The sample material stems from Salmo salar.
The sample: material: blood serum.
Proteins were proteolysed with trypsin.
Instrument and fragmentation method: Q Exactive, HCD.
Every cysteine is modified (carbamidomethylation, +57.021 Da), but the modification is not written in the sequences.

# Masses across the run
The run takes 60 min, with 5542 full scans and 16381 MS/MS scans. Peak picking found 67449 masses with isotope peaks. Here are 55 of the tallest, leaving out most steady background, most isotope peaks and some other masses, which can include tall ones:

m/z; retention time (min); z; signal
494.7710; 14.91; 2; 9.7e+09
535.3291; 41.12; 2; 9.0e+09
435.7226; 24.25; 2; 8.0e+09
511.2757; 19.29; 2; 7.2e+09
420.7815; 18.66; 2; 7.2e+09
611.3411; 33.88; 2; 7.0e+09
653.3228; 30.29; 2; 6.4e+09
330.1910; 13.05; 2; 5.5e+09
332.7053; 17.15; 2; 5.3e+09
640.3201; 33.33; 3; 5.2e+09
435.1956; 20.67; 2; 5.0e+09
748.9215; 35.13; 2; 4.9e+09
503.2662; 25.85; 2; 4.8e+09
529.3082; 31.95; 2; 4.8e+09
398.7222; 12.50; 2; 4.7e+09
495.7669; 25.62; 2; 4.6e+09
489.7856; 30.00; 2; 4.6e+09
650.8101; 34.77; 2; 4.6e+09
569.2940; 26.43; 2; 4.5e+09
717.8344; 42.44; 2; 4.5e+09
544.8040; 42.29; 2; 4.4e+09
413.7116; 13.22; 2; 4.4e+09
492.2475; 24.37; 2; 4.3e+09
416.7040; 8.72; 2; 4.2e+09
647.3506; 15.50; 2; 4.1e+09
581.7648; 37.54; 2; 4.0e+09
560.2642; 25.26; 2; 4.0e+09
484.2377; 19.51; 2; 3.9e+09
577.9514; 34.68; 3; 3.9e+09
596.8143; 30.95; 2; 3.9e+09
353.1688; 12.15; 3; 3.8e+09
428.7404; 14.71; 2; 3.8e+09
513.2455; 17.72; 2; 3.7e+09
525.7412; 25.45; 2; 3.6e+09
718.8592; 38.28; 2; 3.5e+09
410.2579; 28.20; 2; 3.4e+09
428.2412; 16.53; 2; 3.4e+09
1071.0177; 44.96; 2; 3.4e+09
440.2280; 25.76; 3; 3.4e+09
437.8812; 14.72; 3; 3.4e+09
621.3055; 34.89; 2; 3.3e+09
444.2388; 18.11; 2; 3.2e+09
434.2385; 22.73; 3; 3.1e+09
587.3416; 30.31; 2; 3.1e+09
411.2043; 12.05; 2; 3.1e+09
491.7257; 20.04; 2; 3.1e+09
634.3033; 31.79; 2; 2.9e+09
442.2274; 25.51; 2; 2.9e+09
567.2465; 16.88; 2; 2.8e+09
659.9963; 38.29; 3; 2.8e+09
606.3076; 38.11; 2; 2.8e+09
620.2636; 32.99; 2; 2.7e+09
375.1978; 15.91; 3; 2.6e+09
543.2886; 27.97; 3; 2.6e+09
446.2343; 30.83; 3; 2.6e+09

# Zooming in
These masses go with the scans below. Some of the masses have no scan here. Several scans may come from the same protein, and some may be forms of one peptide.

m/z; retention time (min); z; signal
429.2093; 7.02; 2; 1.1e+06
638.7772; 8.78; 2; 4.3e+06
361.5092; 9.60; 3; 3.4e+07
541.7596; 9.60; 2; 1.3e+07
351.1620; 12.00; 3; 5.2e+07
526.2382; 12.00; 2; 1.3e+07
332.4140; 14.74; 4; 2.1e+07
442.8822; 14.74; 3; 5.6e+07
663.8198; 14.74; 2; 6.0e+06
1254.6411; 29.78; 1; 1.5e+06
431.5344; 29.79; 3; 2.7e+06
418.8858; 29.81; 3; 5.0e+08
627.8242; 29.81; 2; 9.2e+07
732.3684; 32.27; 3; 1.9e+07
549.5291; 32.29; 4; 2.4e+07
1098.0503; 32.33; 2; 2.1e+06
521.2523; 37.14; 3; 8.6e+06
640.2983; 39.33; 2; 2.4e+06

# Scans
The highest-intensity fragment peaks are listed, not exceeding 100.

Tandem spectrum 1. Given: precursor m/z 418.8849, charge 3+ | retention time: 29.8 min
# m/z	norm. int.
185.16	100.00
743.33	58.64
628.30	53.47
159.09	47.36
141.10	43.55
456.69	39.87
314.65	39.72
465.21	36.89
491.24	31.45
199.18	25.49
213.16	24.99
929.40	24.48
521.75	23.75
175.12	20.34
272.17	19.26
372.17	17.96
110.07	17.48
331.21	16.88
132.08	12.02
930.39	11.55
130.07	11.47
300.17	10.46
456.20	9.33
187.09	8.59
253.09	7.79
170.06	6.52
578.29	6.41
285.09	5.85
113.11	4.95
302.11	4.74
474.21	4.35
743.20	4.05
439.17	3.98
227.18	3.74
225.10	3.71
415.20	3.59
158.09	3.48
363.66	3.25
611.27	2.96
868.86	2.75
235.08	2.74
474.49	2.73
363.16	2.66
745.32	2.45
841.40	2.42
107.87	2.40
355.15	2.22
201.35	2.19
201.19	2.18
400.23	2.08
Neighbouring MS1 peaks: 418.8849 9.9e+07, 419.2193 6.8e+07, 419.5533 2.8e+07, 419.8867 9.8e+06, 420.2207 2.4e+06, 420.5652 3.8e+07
Hits:
- VLLWDHCGVR (confidence 0.99)
Fragment assignments: 110.07 [immonium H], 158.09 [y1-NH3], 159.09 [immonium W], 175.12 [y1], 185.16 [a2], 199.18 [internal LL-CO], 213.16 [b2], 225.10 [internal DH-CO], 227.18 [internal LL], 253.09 [internal DH], 272.17 [internal LW-CO], 300.17 [internal LW], 302.11 [internal WD], 314.65 [y5++], 331.21 [y3], 363.16 [y6-H2O++], 372.17 [y6++], 415.20 [internal LWD], 439.17 [internal WDH], 456.20 [y7-H2O++], 456.69 [y7-NH3++], 465.21 [y7++], 474.21 [y4-NH3], 491.24 [y4], 521.75 [y8++], 578.29 [y9++], 611.27 [y5-NH3], 628.30 [y5], 743.33 [y6], 929.40 [y7]

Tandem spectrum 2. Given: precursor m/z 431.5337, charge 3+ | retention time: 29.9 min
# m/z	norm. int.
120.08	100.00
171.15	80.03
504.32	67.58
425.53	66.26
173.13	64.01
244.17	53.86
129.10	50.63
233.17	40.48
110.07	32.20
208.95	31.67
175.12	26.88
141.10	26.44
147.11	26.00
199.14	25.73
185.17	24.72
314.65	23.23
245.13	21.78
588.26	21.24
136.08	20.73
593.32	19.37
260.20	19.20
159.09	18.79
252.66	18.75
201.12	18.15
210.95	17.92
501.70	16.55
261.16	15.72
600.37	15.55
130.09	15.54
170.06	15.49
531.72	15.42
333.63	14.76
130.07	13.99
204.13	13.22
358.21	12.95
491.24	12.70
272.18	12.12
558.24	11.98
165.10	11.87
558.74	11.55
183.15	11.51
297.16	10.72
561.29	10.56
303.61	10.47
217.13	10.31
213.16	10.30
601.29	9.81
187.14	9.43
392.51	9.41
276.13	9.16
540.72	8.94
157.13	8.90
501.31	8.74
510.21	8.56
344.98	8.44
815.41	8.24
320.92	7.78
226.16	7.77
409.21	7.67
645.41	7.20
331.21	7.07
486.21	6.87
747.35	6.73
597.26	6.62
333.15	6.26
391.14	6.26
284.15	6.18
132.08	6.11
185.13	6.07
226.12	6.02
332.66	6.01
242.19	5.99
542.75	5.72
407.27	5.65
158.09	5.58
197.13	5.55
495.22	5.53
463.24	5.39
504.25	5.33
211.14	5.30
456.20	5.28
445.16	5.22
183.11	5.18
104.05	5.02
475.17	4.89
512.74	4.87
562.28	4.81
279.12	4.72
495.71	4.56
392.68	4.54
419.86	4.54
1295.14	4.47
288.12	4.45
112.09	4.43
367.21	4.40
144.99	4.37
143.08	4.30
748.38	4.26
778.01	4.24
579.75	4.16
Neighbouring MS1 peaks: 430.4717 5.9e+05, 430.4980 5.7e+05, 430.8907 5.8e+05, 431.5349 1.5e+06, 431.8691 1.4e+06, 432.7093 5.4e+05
Relative to scan 1, this peptide measures about 37.95 Da heavier. Recurring here: that scan's b2, y1, y3, y4 and y5++. Shifted by that mass, divided by the ion's charge: scan 1's y6++ to 391.14, y8++ to 540.72, y9++ to 597.26.
Hits:
- VLLWDHCGVR and a calcium ion in place of two protons (+37.947 Da), position not fixed by the fragments (confidence 0.75)
Fragment assignments: 110.07 [immonium H], 112.09 [immonium R-NH3], 158.09 [y1-NH3], 159.09 [immonium W], 175.12 [y1], 185.17 [a2], 213.16 [b2], 314.65 [y5++], 331.21 [y3], 391.14 [y6++], 392.68 [b6-H2O++], 425.53 [p-H2O+++], 475.17 [y7-H2O++], 491.24 [y4], 510.21 [b8++], 531.72 [y8-H2O++], 540.72 [y8++], 588.26 [y9-H2O++], 597.26 [y9++]

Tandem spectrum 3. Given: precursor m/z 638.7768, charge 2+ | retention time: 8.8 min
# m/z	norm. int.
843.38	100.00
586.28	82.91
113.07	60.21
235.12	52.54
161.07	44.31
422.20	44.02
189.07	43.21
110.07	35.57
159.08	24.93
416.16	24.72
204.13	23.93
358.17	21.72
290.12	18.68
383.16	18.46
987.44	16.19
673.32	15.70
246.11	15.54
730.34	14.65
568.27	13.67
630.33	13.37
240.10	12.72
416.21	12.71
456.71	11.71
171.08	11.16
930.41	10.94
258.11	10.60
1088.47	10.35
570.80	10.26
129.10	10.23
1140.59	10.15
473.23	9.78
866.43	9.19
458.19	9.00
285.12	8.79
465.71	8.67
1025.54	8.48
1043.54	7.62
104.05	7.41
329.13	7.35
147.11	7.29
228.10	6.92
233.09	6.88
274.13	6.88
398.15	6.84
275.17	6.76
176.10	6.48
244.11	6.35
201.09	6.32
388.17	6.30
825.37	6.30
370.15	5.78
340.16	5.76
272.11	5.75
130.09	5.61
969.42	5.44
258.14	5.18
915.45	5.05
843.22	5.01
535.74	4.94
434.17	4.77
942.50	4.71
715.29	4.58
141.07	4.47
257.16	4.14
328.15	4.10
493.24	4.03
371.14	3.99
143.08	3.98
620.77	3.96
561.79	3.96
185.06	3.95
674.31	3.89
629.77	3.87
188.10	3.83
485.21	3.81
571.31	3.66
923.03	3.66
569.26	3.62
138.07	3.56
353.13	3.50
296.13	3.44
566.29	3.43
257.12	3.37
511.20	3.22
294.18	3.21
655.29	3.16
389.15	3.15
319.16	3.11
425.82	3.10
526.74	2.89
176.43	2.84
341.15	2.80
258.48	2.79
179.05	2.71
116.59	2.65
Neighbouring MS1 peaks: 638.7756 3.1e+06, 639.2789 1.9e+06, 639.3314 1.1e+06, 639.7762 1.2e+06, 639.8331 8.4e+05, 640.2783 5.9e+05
Hits:
- GMTGSP[Oxidation]GSP[Oxidation]GPDGK (confidence 0.90)
Fragment assignments: 104.05 [immonium M], 129.10 [y1-H2O], 130.09 [y1-NH3], 141.07 [internal TG-H2O], 143.08 [internal P[Oxidation]G-CO], 147.11 [y1], 159.08 [internal TG], 161.07 [a2], 171.08 [internal P[Oxidation]G], 189.07 [b2], 201.09 [internal SP[Oxidation]], 204.13 [y2], 228.10 [internal TGS-H2O], 233.09 [internal MT], 240.10 [internal GSP[Oxidation]-H2O], 246.11 [internal TGS], 258.11 [internal GSP[Oxidation]], 272.11 [b3-H2O], 290.12 [b3], 319.16 [y3], 328.15 [y7-H2O++], 329.13 [b4-H2O], 383.16 [internal P[Oxidation]GPD], 416.16 [b5-H2O], 416.21 [y4], 422.20 [y9++], 434.17 [b5], 456.71 [y10-H2O++], 465.71 [y10++], 473.23 [y5], 535.74 [y12-H2O++], 568.27 [y6-H2O], 569.26 [y6-NH3], 586.28 [y6], 629.77 [p-H2O++], 673.32 [y7], 730.34 [y8], 825.37 [y9-H2O], 843.38 [y9], 930.41 [y10], 969.42 [y11-H2O], 987.44 [y11], 1088.47 [y12]

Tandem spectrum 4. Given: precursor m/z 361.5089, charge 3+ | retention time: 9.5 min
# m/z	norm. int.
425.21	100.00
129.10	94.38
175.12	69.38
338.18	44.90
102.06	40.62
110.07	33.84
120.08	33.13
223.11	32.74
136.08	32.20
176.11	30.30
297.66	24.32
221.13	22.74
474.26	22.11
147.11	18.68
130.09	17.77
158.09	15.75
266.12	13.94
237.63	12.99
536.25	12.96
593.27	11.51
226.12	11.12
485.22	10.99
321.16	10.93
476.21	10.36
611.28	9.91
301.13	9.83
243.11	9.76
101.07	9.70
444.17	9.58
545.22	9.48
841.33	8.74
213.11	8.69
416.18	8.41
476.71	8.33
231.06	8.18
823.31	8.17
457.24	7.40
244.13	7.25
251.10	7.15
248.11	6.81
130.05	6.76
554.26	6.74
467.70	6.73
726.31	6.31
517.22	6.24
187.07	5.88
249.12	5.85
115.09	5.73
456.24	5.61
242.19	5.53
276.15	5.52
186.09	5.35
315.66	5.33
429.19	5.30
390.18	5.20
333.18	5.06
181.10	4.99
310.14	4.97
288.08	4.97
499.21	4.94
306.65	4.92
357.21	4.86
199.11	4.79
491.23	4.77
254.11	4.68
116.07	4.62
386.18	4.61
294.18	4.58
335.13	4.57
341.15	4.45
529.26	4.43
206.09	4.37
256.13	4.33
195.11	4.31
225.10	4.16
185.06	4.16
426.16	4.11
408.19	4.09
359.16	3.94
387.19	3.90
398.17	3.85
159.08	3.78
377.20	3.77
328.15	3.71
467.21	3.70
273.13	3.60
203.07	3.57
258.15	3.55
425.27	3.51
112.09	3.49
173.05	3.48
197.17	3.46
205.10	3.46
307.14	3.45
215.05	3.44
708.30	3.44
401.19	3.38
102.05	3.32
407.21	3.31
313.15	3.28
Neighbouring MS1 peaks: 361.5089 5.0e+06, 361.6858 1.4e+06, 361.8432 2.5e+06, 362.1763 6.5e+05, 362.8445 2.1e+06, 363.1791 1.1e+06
Hits:
- LKDDGESYR (confidence 0.99)
Fragment assignments: 102.06 [immonium E], 112.09 [immonium R-NH3], 136.08 [immonium Y], 158.09 [y1-NH3], 175.12 [y1], 213.11 [y3++], 242.19 [b2], 256.13 [b5-H2O++], 288.08 [internal DDG], 321.16 [y2-NH3], 338.18 [y2], 357.21 [b3], 359.16 [internal KDD], 407.21 [y3-H2O], 408.19 [y3-NH3], 416.18 [internal KDDG], 425.21 [y3], 476.21 [y8-H2O++], 485.22 [y8++], 529.26 [b5], 536.25 [y4-H2O], 554.26 [y4], 593.27 [y5-H2O], 611.28 [y5], 708.30 [y6-H2O], 726.31 [y6], 823.31 [y7-H2O], 841.33 [y7]

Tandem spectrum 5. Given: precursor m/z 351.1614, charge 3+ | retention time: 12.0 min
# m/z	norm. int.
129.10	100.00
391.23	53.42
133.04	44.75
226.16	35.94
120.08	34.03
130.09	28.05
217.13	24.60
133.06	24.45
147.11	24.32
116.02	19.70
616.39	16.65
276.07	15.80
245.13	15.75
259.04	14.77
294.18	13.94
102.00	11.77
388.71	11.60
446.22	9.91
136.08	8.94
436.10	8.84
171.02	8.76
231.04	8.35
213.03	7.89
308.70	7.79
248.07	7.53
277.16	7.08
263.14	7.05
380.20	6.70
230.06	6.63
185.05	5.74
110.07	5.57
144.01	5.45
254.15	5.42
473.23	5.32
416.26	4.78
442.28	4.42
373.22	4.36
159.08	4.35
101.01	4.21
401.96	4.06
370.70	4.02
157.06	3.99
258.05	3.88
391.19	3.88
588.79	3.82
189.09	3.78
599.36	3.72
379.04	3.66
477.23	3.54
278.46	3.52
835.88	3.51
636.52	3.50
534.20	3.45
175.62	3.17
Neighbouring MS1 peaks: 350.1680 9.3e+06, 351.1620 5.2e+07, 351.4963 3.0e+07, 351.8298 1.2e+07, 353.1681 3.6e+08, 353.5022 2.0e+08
Hits:
- CDCPKPFK (confidence 0.99)
Fragment assignments: 120.08 [immonium F], 129.10 [y1-H2O], 130.09 [y1-NH3], 133.04 [a1], 147.11 [y1], 217.13 [internal PF-CO], 226.16 [internal PK], 245.13 [internal PF], 248.07 [a2], 258.05 [b2-H2O], 276.07 [b2], 294.18 [y2], 308.70 [y5++], 373.22 [y3-H2O], 380.20 [y6-NH3++], 388.71 [y6++], 391.23 [y3], 436.10 [b3], 446.22 [y7++], 599.36 [y5-NH3], 616.39 [y5]

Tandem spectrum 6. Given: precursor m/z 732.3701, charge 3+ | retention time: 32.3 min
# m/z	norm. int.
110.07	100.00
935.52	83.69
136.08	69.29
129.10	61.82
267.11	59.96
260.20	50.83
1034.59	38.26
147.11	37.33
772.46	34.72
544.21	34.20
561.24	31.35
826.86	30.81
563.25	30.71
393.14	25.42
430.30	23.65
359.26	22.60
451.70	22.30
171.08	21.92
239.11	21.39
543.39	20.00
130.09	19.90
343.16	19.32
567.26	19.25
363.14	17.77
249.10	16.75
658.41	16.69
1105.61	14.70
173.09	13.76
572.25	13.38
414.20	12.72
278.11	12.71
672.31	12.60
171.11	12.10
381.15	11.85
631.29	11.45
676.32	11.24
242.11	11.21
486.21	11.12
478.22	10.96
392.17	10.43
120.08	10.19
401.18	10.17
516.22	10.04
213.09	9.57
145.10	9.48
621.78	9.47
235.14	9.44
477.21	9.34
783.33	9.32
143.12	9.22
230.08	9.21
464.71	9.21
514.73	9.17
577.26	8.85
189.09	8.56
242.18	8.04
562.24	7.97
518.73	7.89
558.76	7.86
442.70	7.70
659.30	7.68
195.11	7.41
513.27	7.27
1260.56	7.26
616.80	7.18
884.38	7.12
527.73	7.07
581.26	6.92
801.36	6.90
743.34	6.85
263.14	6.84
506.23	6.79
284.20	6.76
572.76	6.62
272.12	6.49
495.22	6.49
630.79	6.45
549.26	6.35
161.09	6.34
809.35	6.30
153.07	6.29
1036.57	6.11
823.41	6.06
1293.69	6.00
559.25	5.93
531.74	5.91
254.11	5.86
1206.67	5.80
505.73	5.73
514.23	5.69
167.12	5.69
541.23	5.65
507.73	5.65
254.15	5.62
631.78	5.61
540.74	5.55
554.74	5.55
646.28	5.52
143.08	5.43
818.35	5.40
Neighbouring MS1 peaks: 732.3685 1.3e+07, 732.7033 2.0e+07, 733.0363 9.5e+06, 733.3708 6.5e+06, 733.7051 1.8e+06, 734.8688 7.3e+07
Hits:
- HENYKETSTAVYNDIAVLK (confidence 0.99)
Fragment assignments: 110.07 [immonium H], 129.10 [y1-H2O], 130.09 [y1-NH3], 136.08 [immonium Y], 143.12 [internal AV-CO], 145.10 [internal TA-CO], 147.11 [y1], 161.09 [internal TS-CO], 171.08 [internal TS-H2O], 171.11 [internal AV], 173.09 [internal TA], 189.09 [internal TS], 230.08 [internal ND], 235.14 [internal VY-CO], 239.11 [a2], 242.18 [y2-H2O], 249.10 [b2-H2O], 260.20 [y2], 263.14 [internal VY], 267.11 [b2], 278.11 [internal NY], 284.20 [internal IAV], 343.16 [internal NDI], 359.26 [y3], 363.14 [b3-H2O], 381.15 [b3], 392.17 [b6-H2O++], 393.14 [internal YND], 401.18 [b6++], 414.20 [internal NDIA], 430.30 [y4], 442.70 [b7-H2O++], 451.70 [b7++], 486.21 [b8-H2O++], 495.22 [b8++], 506.23 [internal YNDI], 516.22 [a4], 543.39 [y5], 544.21 [b4], 572.25 [b10-H2O++], 581.26 [b10++], 621.78 [b11-H2O++], 630.79 [b11++], 658.41 [y6], 672.31 [b5], 772.46 [y7], 783.33 [b6-H2O], 801.36 [b6], 818.35 [b14-NH3++], 826.86 [b14++], 884.38 [b7-H2O], 935.52 [y8], 1034.59 [y9], 1105.61 [y10], 1206.67 [y11], 1293.69 [y12]

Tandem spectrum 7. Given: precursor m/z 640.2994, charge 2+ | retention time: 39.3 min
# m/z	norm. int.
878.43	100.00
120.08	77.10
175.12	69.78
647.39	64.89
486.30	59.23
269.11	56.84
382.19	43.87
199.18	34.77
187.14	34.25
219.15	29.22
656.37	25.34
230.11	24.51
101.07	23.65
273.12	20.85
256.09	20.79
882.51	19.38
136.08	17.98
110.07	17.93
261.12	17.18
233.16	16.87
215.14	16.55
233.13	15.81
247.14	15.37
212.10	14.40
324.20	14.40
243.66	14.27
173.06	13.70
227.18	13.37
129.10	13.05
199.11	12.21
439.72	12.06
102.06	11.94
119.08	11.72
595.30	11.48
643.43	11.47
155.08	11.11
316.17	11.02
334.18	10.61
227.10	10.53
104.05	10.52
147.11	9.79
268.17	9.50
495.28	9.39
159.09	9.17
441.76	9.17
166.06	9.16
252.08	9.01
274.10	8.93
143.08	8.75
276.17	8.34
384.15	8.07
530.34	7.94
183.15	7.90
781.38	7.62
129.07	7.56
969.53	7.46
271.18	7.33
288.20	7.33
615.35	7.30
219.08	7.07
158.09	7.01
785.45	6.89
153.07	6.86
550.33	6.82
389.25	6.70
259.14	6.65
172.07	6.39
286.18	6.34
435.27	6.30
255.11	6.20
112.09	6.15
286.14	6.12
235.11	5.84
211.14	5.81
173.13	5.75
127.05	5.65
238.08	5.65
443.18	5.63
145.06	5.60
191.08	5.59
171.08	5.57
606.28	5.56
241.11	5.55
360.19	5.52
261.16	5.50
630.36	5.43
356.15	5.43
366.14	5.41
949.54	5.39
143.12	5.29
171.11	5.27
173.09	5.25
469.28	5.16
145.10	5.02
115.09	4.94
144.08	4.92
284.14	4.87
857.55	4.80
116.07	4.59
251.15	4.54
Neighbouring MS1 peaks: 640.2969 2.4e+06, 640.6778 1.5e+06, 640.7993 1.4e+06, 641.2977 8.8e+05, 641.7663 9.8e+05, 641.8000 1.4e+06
Hits:
- GDTQPWCFIR (confidence 0.99)
Fragment assignments: 101.07 [immonium Q], 112.09 [immonium R-NH3], 120.08 [immonium F], 145.06 [a2], 158.09 [y1-NH3], 159.09 [immonium W], 173.06 [b2], 175.12 [y1], 256.09 [b3-H2O], 271.18 [y2-NH3], 274.10 [b3], 288.20 [y2], 384.15 [b4-H2O], 435.27 [y3], 439.72 [y6++], 595.30 [y4], 781.38 [y5], 878.43 [y6]

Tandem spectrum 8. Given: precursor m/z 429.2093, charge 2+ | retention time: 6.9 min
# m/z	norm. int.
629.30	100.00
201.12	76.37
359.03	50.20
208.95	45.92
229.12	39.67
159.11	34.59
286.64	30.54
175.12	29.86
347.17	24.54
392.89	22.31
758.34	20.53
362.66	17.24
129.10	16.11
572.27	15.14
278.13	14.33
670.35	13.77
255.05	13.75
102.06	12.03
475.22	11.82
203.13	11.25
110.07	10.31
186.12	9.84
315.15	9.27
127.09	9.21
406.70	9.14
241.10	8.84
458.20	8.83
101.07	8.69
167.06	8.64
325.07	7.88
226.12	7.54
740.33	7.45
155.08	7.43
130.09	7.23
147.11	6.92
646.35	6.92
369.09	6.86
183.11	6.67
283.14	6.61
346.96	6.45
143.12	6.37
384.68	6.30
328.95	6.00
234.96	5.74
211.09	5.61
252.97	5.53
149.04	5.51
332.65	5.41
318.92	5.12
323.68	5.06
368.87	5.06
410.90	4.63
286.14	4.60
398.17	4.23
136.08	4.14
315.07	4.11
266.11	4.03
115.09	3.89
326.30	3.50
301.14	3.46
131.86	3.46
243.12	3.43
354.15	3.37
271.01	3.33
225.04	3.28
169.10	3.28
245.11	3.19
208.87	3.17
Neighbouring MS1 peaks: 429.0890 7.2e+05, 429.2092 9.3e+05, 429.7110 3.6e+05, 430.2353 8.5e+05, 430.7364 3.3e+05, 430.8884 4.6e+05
Hits:
- VEGPQGDR (confidence 0.99)
Fragment assignments: 101.07 [immonium Q], 102.06 [immonium E], 127.09 [internal GP-CO], 155.08 [internal GP], 175.12 [y1], 201.12 [a2], 226.12 [internal PQ], 229.12 [b2], 278.13 [y5-NH3++], 283.14 [internal GPQ], 286.14 [b3], 286.64 [y5++], 315.15 [y6++], 347.17 [y3], 398.17 [internal PQGD], 458.20 [y4-NH3], 475.22 [y4], 572.27 [y5], 629.30 [y6], 740.33 [y7-H2O], 758.34 [y7]

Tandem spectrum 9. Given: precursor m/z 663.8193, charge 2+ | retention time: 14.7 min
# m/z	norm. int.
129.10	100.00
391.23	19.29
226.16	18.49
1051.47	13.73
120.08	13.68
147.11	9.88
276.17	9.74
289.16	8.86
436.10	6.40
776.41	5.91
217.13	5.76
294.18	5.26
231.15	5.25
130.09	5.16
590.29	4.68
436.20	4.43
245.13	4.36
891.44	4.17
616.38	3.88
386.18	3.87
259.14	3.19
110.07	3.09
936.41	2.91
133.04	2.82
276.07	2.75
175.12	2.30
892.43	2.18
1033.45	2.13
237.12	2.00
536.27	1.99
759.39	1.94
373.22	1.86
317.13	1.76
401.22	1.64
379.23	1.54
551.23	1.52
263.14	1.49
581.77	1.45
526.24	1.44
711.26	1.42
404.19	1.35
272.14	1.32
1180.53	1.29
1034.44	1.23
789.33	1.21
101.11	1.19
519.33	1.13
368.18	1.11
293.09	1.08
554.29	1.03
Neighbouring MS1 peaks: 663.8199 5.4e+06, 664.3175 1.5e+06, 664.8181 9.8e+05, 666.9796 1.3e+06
Compared with scan 5, the neutral mass is about 275.16 Da heavier. Shared peaks include that scan's y1, y2, y3 and y5. Moved by the same mass: scan 5's b2 to 551.23 (b4 here), b3 to 711.26 (b5 here).
Hits:
- FKCDCPKPFK (confidence 0.99)
Fragment assignments: 101.11 [immonium K], 120.08 [immonium F], 129.10 [y1-H2O], 130.09 [y1-NH3], 133.04 [immonium C(cam)], 147.11 [y1], 259.14 [b2-NH3], 276.17 [b2], 294.18 [y2], 373.22 [y3-H2O], 386.18 [internal CPK], 391.23 [y3], 436.10 [internal CDC], 436.20 [b3], 519.33 [y4], 526.24 [y8++], 551.23 [b4], 581.77 [b9-H2O++], 590.29 [y9++], 616.38 [y5], 711.26 [b5], 759.39 [y6-NH3], 776.41 [y6], 891.44 [y7], 936.41 [b7], 1033.45 [b8], 1034.44 [y8-NH3], 1051.47 [y8], 1180.53 [b9]

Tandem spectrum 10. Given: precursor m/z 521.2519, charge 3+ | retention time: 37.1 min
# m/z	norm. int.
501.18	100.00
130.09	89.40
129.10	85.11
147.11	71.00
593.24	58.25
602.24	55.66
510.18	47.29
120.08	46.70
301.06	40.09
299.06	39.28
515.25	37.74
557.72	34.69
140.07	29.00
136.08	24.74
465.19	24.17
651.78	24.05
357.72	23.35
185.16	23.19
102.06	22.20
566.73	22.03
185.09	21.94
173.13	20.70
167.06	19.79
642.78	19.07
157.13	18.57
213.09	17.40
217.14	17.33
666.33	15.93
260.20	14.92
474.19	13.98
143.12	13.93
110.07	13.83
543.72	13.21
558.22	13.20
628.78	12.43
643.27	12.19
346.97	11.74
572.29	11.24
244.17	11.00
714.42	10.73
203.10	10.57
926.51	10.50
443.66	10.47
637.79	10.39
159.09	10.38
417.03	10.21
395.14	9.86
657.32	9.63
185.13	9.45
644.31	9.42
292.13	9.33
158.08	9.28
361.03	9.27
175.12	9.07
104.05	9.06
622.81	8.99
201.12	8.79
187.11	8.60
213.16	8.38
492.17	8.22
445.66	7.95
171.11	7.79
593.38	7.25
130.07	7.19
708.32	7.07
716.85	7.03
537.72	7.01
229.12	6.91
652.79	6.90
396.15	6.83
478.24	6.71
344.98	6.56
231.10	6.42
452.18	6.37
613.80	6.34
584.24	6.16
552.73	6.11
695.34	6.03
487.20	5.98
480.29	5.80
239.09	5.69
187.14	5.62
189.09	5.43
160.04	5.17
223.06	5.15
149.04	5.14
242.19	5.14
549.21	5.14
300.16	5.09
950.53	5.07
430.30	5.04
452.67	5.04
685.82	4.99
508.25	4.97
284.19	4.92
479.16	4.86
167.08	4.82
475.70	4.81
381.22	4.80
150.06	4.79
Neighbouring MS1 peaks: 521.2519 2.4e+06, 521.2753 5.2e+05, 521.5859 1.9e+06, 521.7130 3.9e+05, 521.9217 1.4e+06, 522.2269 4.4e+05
Compared with scan 6, this peptide measures about 633.35 Da lighter. The peaks in common include that scan's y1, y2 and y4.
Hits:
- ETSTAVYNDIAVLK, carrying a calcium ion in place of two protons (+37.947 Da) at an undetermined site (confidence 0.90)
Fragment assignments: 102.06 [a1], 129.10 [y1-H2O], 130.09 [y1-NH3], 136.08 [immonium Y], 147.11 [y1], 203.10 [a2], 213.09 [b2-H2O], 231.10 [b2], 242.19 [y2-H2O], 260.20 [y2], 284.19 [internal IAV], 430.30 [y4], 478.24 [y8-H2O++], 515.25 [p-H2O+++], 572.29 [y10++], 613.80 [y11-H2O++], 622.81 [y11++], 657.32 [y12-H2O++], 666.33 [y12++], 716.85 [y13++]

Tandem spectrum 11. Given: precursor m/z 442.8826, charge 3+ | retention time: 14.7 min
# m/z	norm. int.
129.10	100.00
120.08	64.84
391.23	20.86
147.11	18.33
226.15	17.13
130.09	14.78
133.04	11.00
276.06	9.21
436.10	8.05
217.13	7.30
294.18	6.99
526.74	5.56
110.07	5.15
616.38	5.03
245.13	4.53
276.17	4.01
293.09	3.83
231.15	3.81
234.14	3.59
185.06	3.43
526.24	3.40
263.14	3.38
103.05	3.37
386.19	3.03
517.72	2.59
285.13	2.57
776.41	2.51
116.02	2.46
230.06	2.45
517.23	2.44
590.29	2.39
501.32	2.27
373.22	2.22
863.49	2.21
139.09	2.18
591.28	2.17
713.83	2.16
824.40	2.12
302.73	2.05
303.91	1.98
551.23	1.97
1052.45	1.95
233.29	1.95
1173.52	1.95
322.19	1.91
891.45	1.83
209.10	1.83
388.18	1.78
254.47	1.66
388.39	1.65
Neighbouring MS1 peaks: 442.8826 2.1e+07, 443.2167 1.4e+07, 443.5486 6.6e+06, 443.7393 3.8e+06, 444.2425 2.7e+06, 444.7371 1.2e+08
The same neutral mass as scan 9, at another charge and at about the same time. Shared peaks include scan 9's y1, y2, y3, y5, y6, y7, y8++ and y9++.
Hits:
- FKCDCPKPFK (confidence 0.99)
Fragment assignments: 120.08 [immonium F], 129.10 [y1-H2O], 130.09 [y1-NH3], 133.04 [immonium C(cam)], 147.11 [y1], 276.17 [b2], 294.18 [y2], 373.22 [y3-H2O], 386.19 [internal CPK], 391.23 [y3], 436.10 [internal CDC], 501.32 [y4-H2O], 517.23 [b8++], 517.72 [y8-NH3++], 526.24 [y8++], 551.23 [b4], 590.29 [y9++], 616.38 [y5], 776.41 [y6], 891.45 [y7]

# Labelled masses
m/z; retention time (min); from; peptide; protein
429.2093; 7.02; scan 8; VEGPQGDR; Collagen alpha-1(I) chain (A0A1S3R8F9)
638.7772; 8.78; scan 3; GMTGSP[Oxidation]GSP[Oxidation]GPDGK; Collagen alpha-1(I) chain (A0A1S3R8F9)
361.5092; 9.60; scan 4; LKDDGESYR; habp2
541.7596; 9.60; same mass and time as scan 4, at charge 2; LKDDGESYR; habp2
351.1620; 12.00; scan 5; CDCPKPFK; habp2
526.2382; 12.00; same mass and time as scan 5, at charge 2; CDCPKPFK; habp2
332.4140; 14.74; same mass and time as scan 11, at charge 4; FKCDCPKPFK; habp2
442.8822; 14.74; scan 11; FKCDCPKPFK; habp2
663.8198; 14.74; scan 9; FKCDCPKPFK; habp2
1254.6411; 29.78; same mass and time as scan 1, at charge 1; VLLWDHCGVR; habp2
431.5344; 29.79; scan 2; VLLWDHCGVR with a calcium ion in place of two protons (+37.947 Da) (unlocalised) (uncertain); habp2, if the peptide is right
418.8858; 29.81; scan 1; VLLWDHCGVR; habp2
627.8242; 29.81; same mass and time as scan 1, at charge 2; VLLWDHCGVR; habp2
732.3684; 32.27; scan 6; HENYKETSTAVYNDIAVLK; habp2
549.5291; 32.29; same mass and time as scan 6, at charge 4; HENYKETSTAVYNDIAVLK; habp2
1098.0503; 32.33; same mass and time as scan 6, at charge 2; HENYKETSTAVYNDIAVLK; habp2
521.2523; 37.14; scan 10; ETSTAVYNDIAVLK, carrying a calcium ion in place of two protons (+37.947 Da) at an undetermined site; habp2
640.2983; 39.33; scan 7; GDTQPWCFIR; habp2

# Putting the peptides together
- Scans 1, 4, 5, 6, 7, 9, 10 and 11: 7 peptides of trypsin (habp2, A0A1S3N3C0). These scans cover residues 102-111, 201-209, 257-266, 270-279 and 462-480 of its 623 residues. Scan 2 may belong here too.
- Scans 3 and 8: 2 peptides of Collagen alpha-1(I) chain (LOC106600852, A0A1S3R8F9). These scans cover residues 98-105 and 524-537 of its 1449 residues.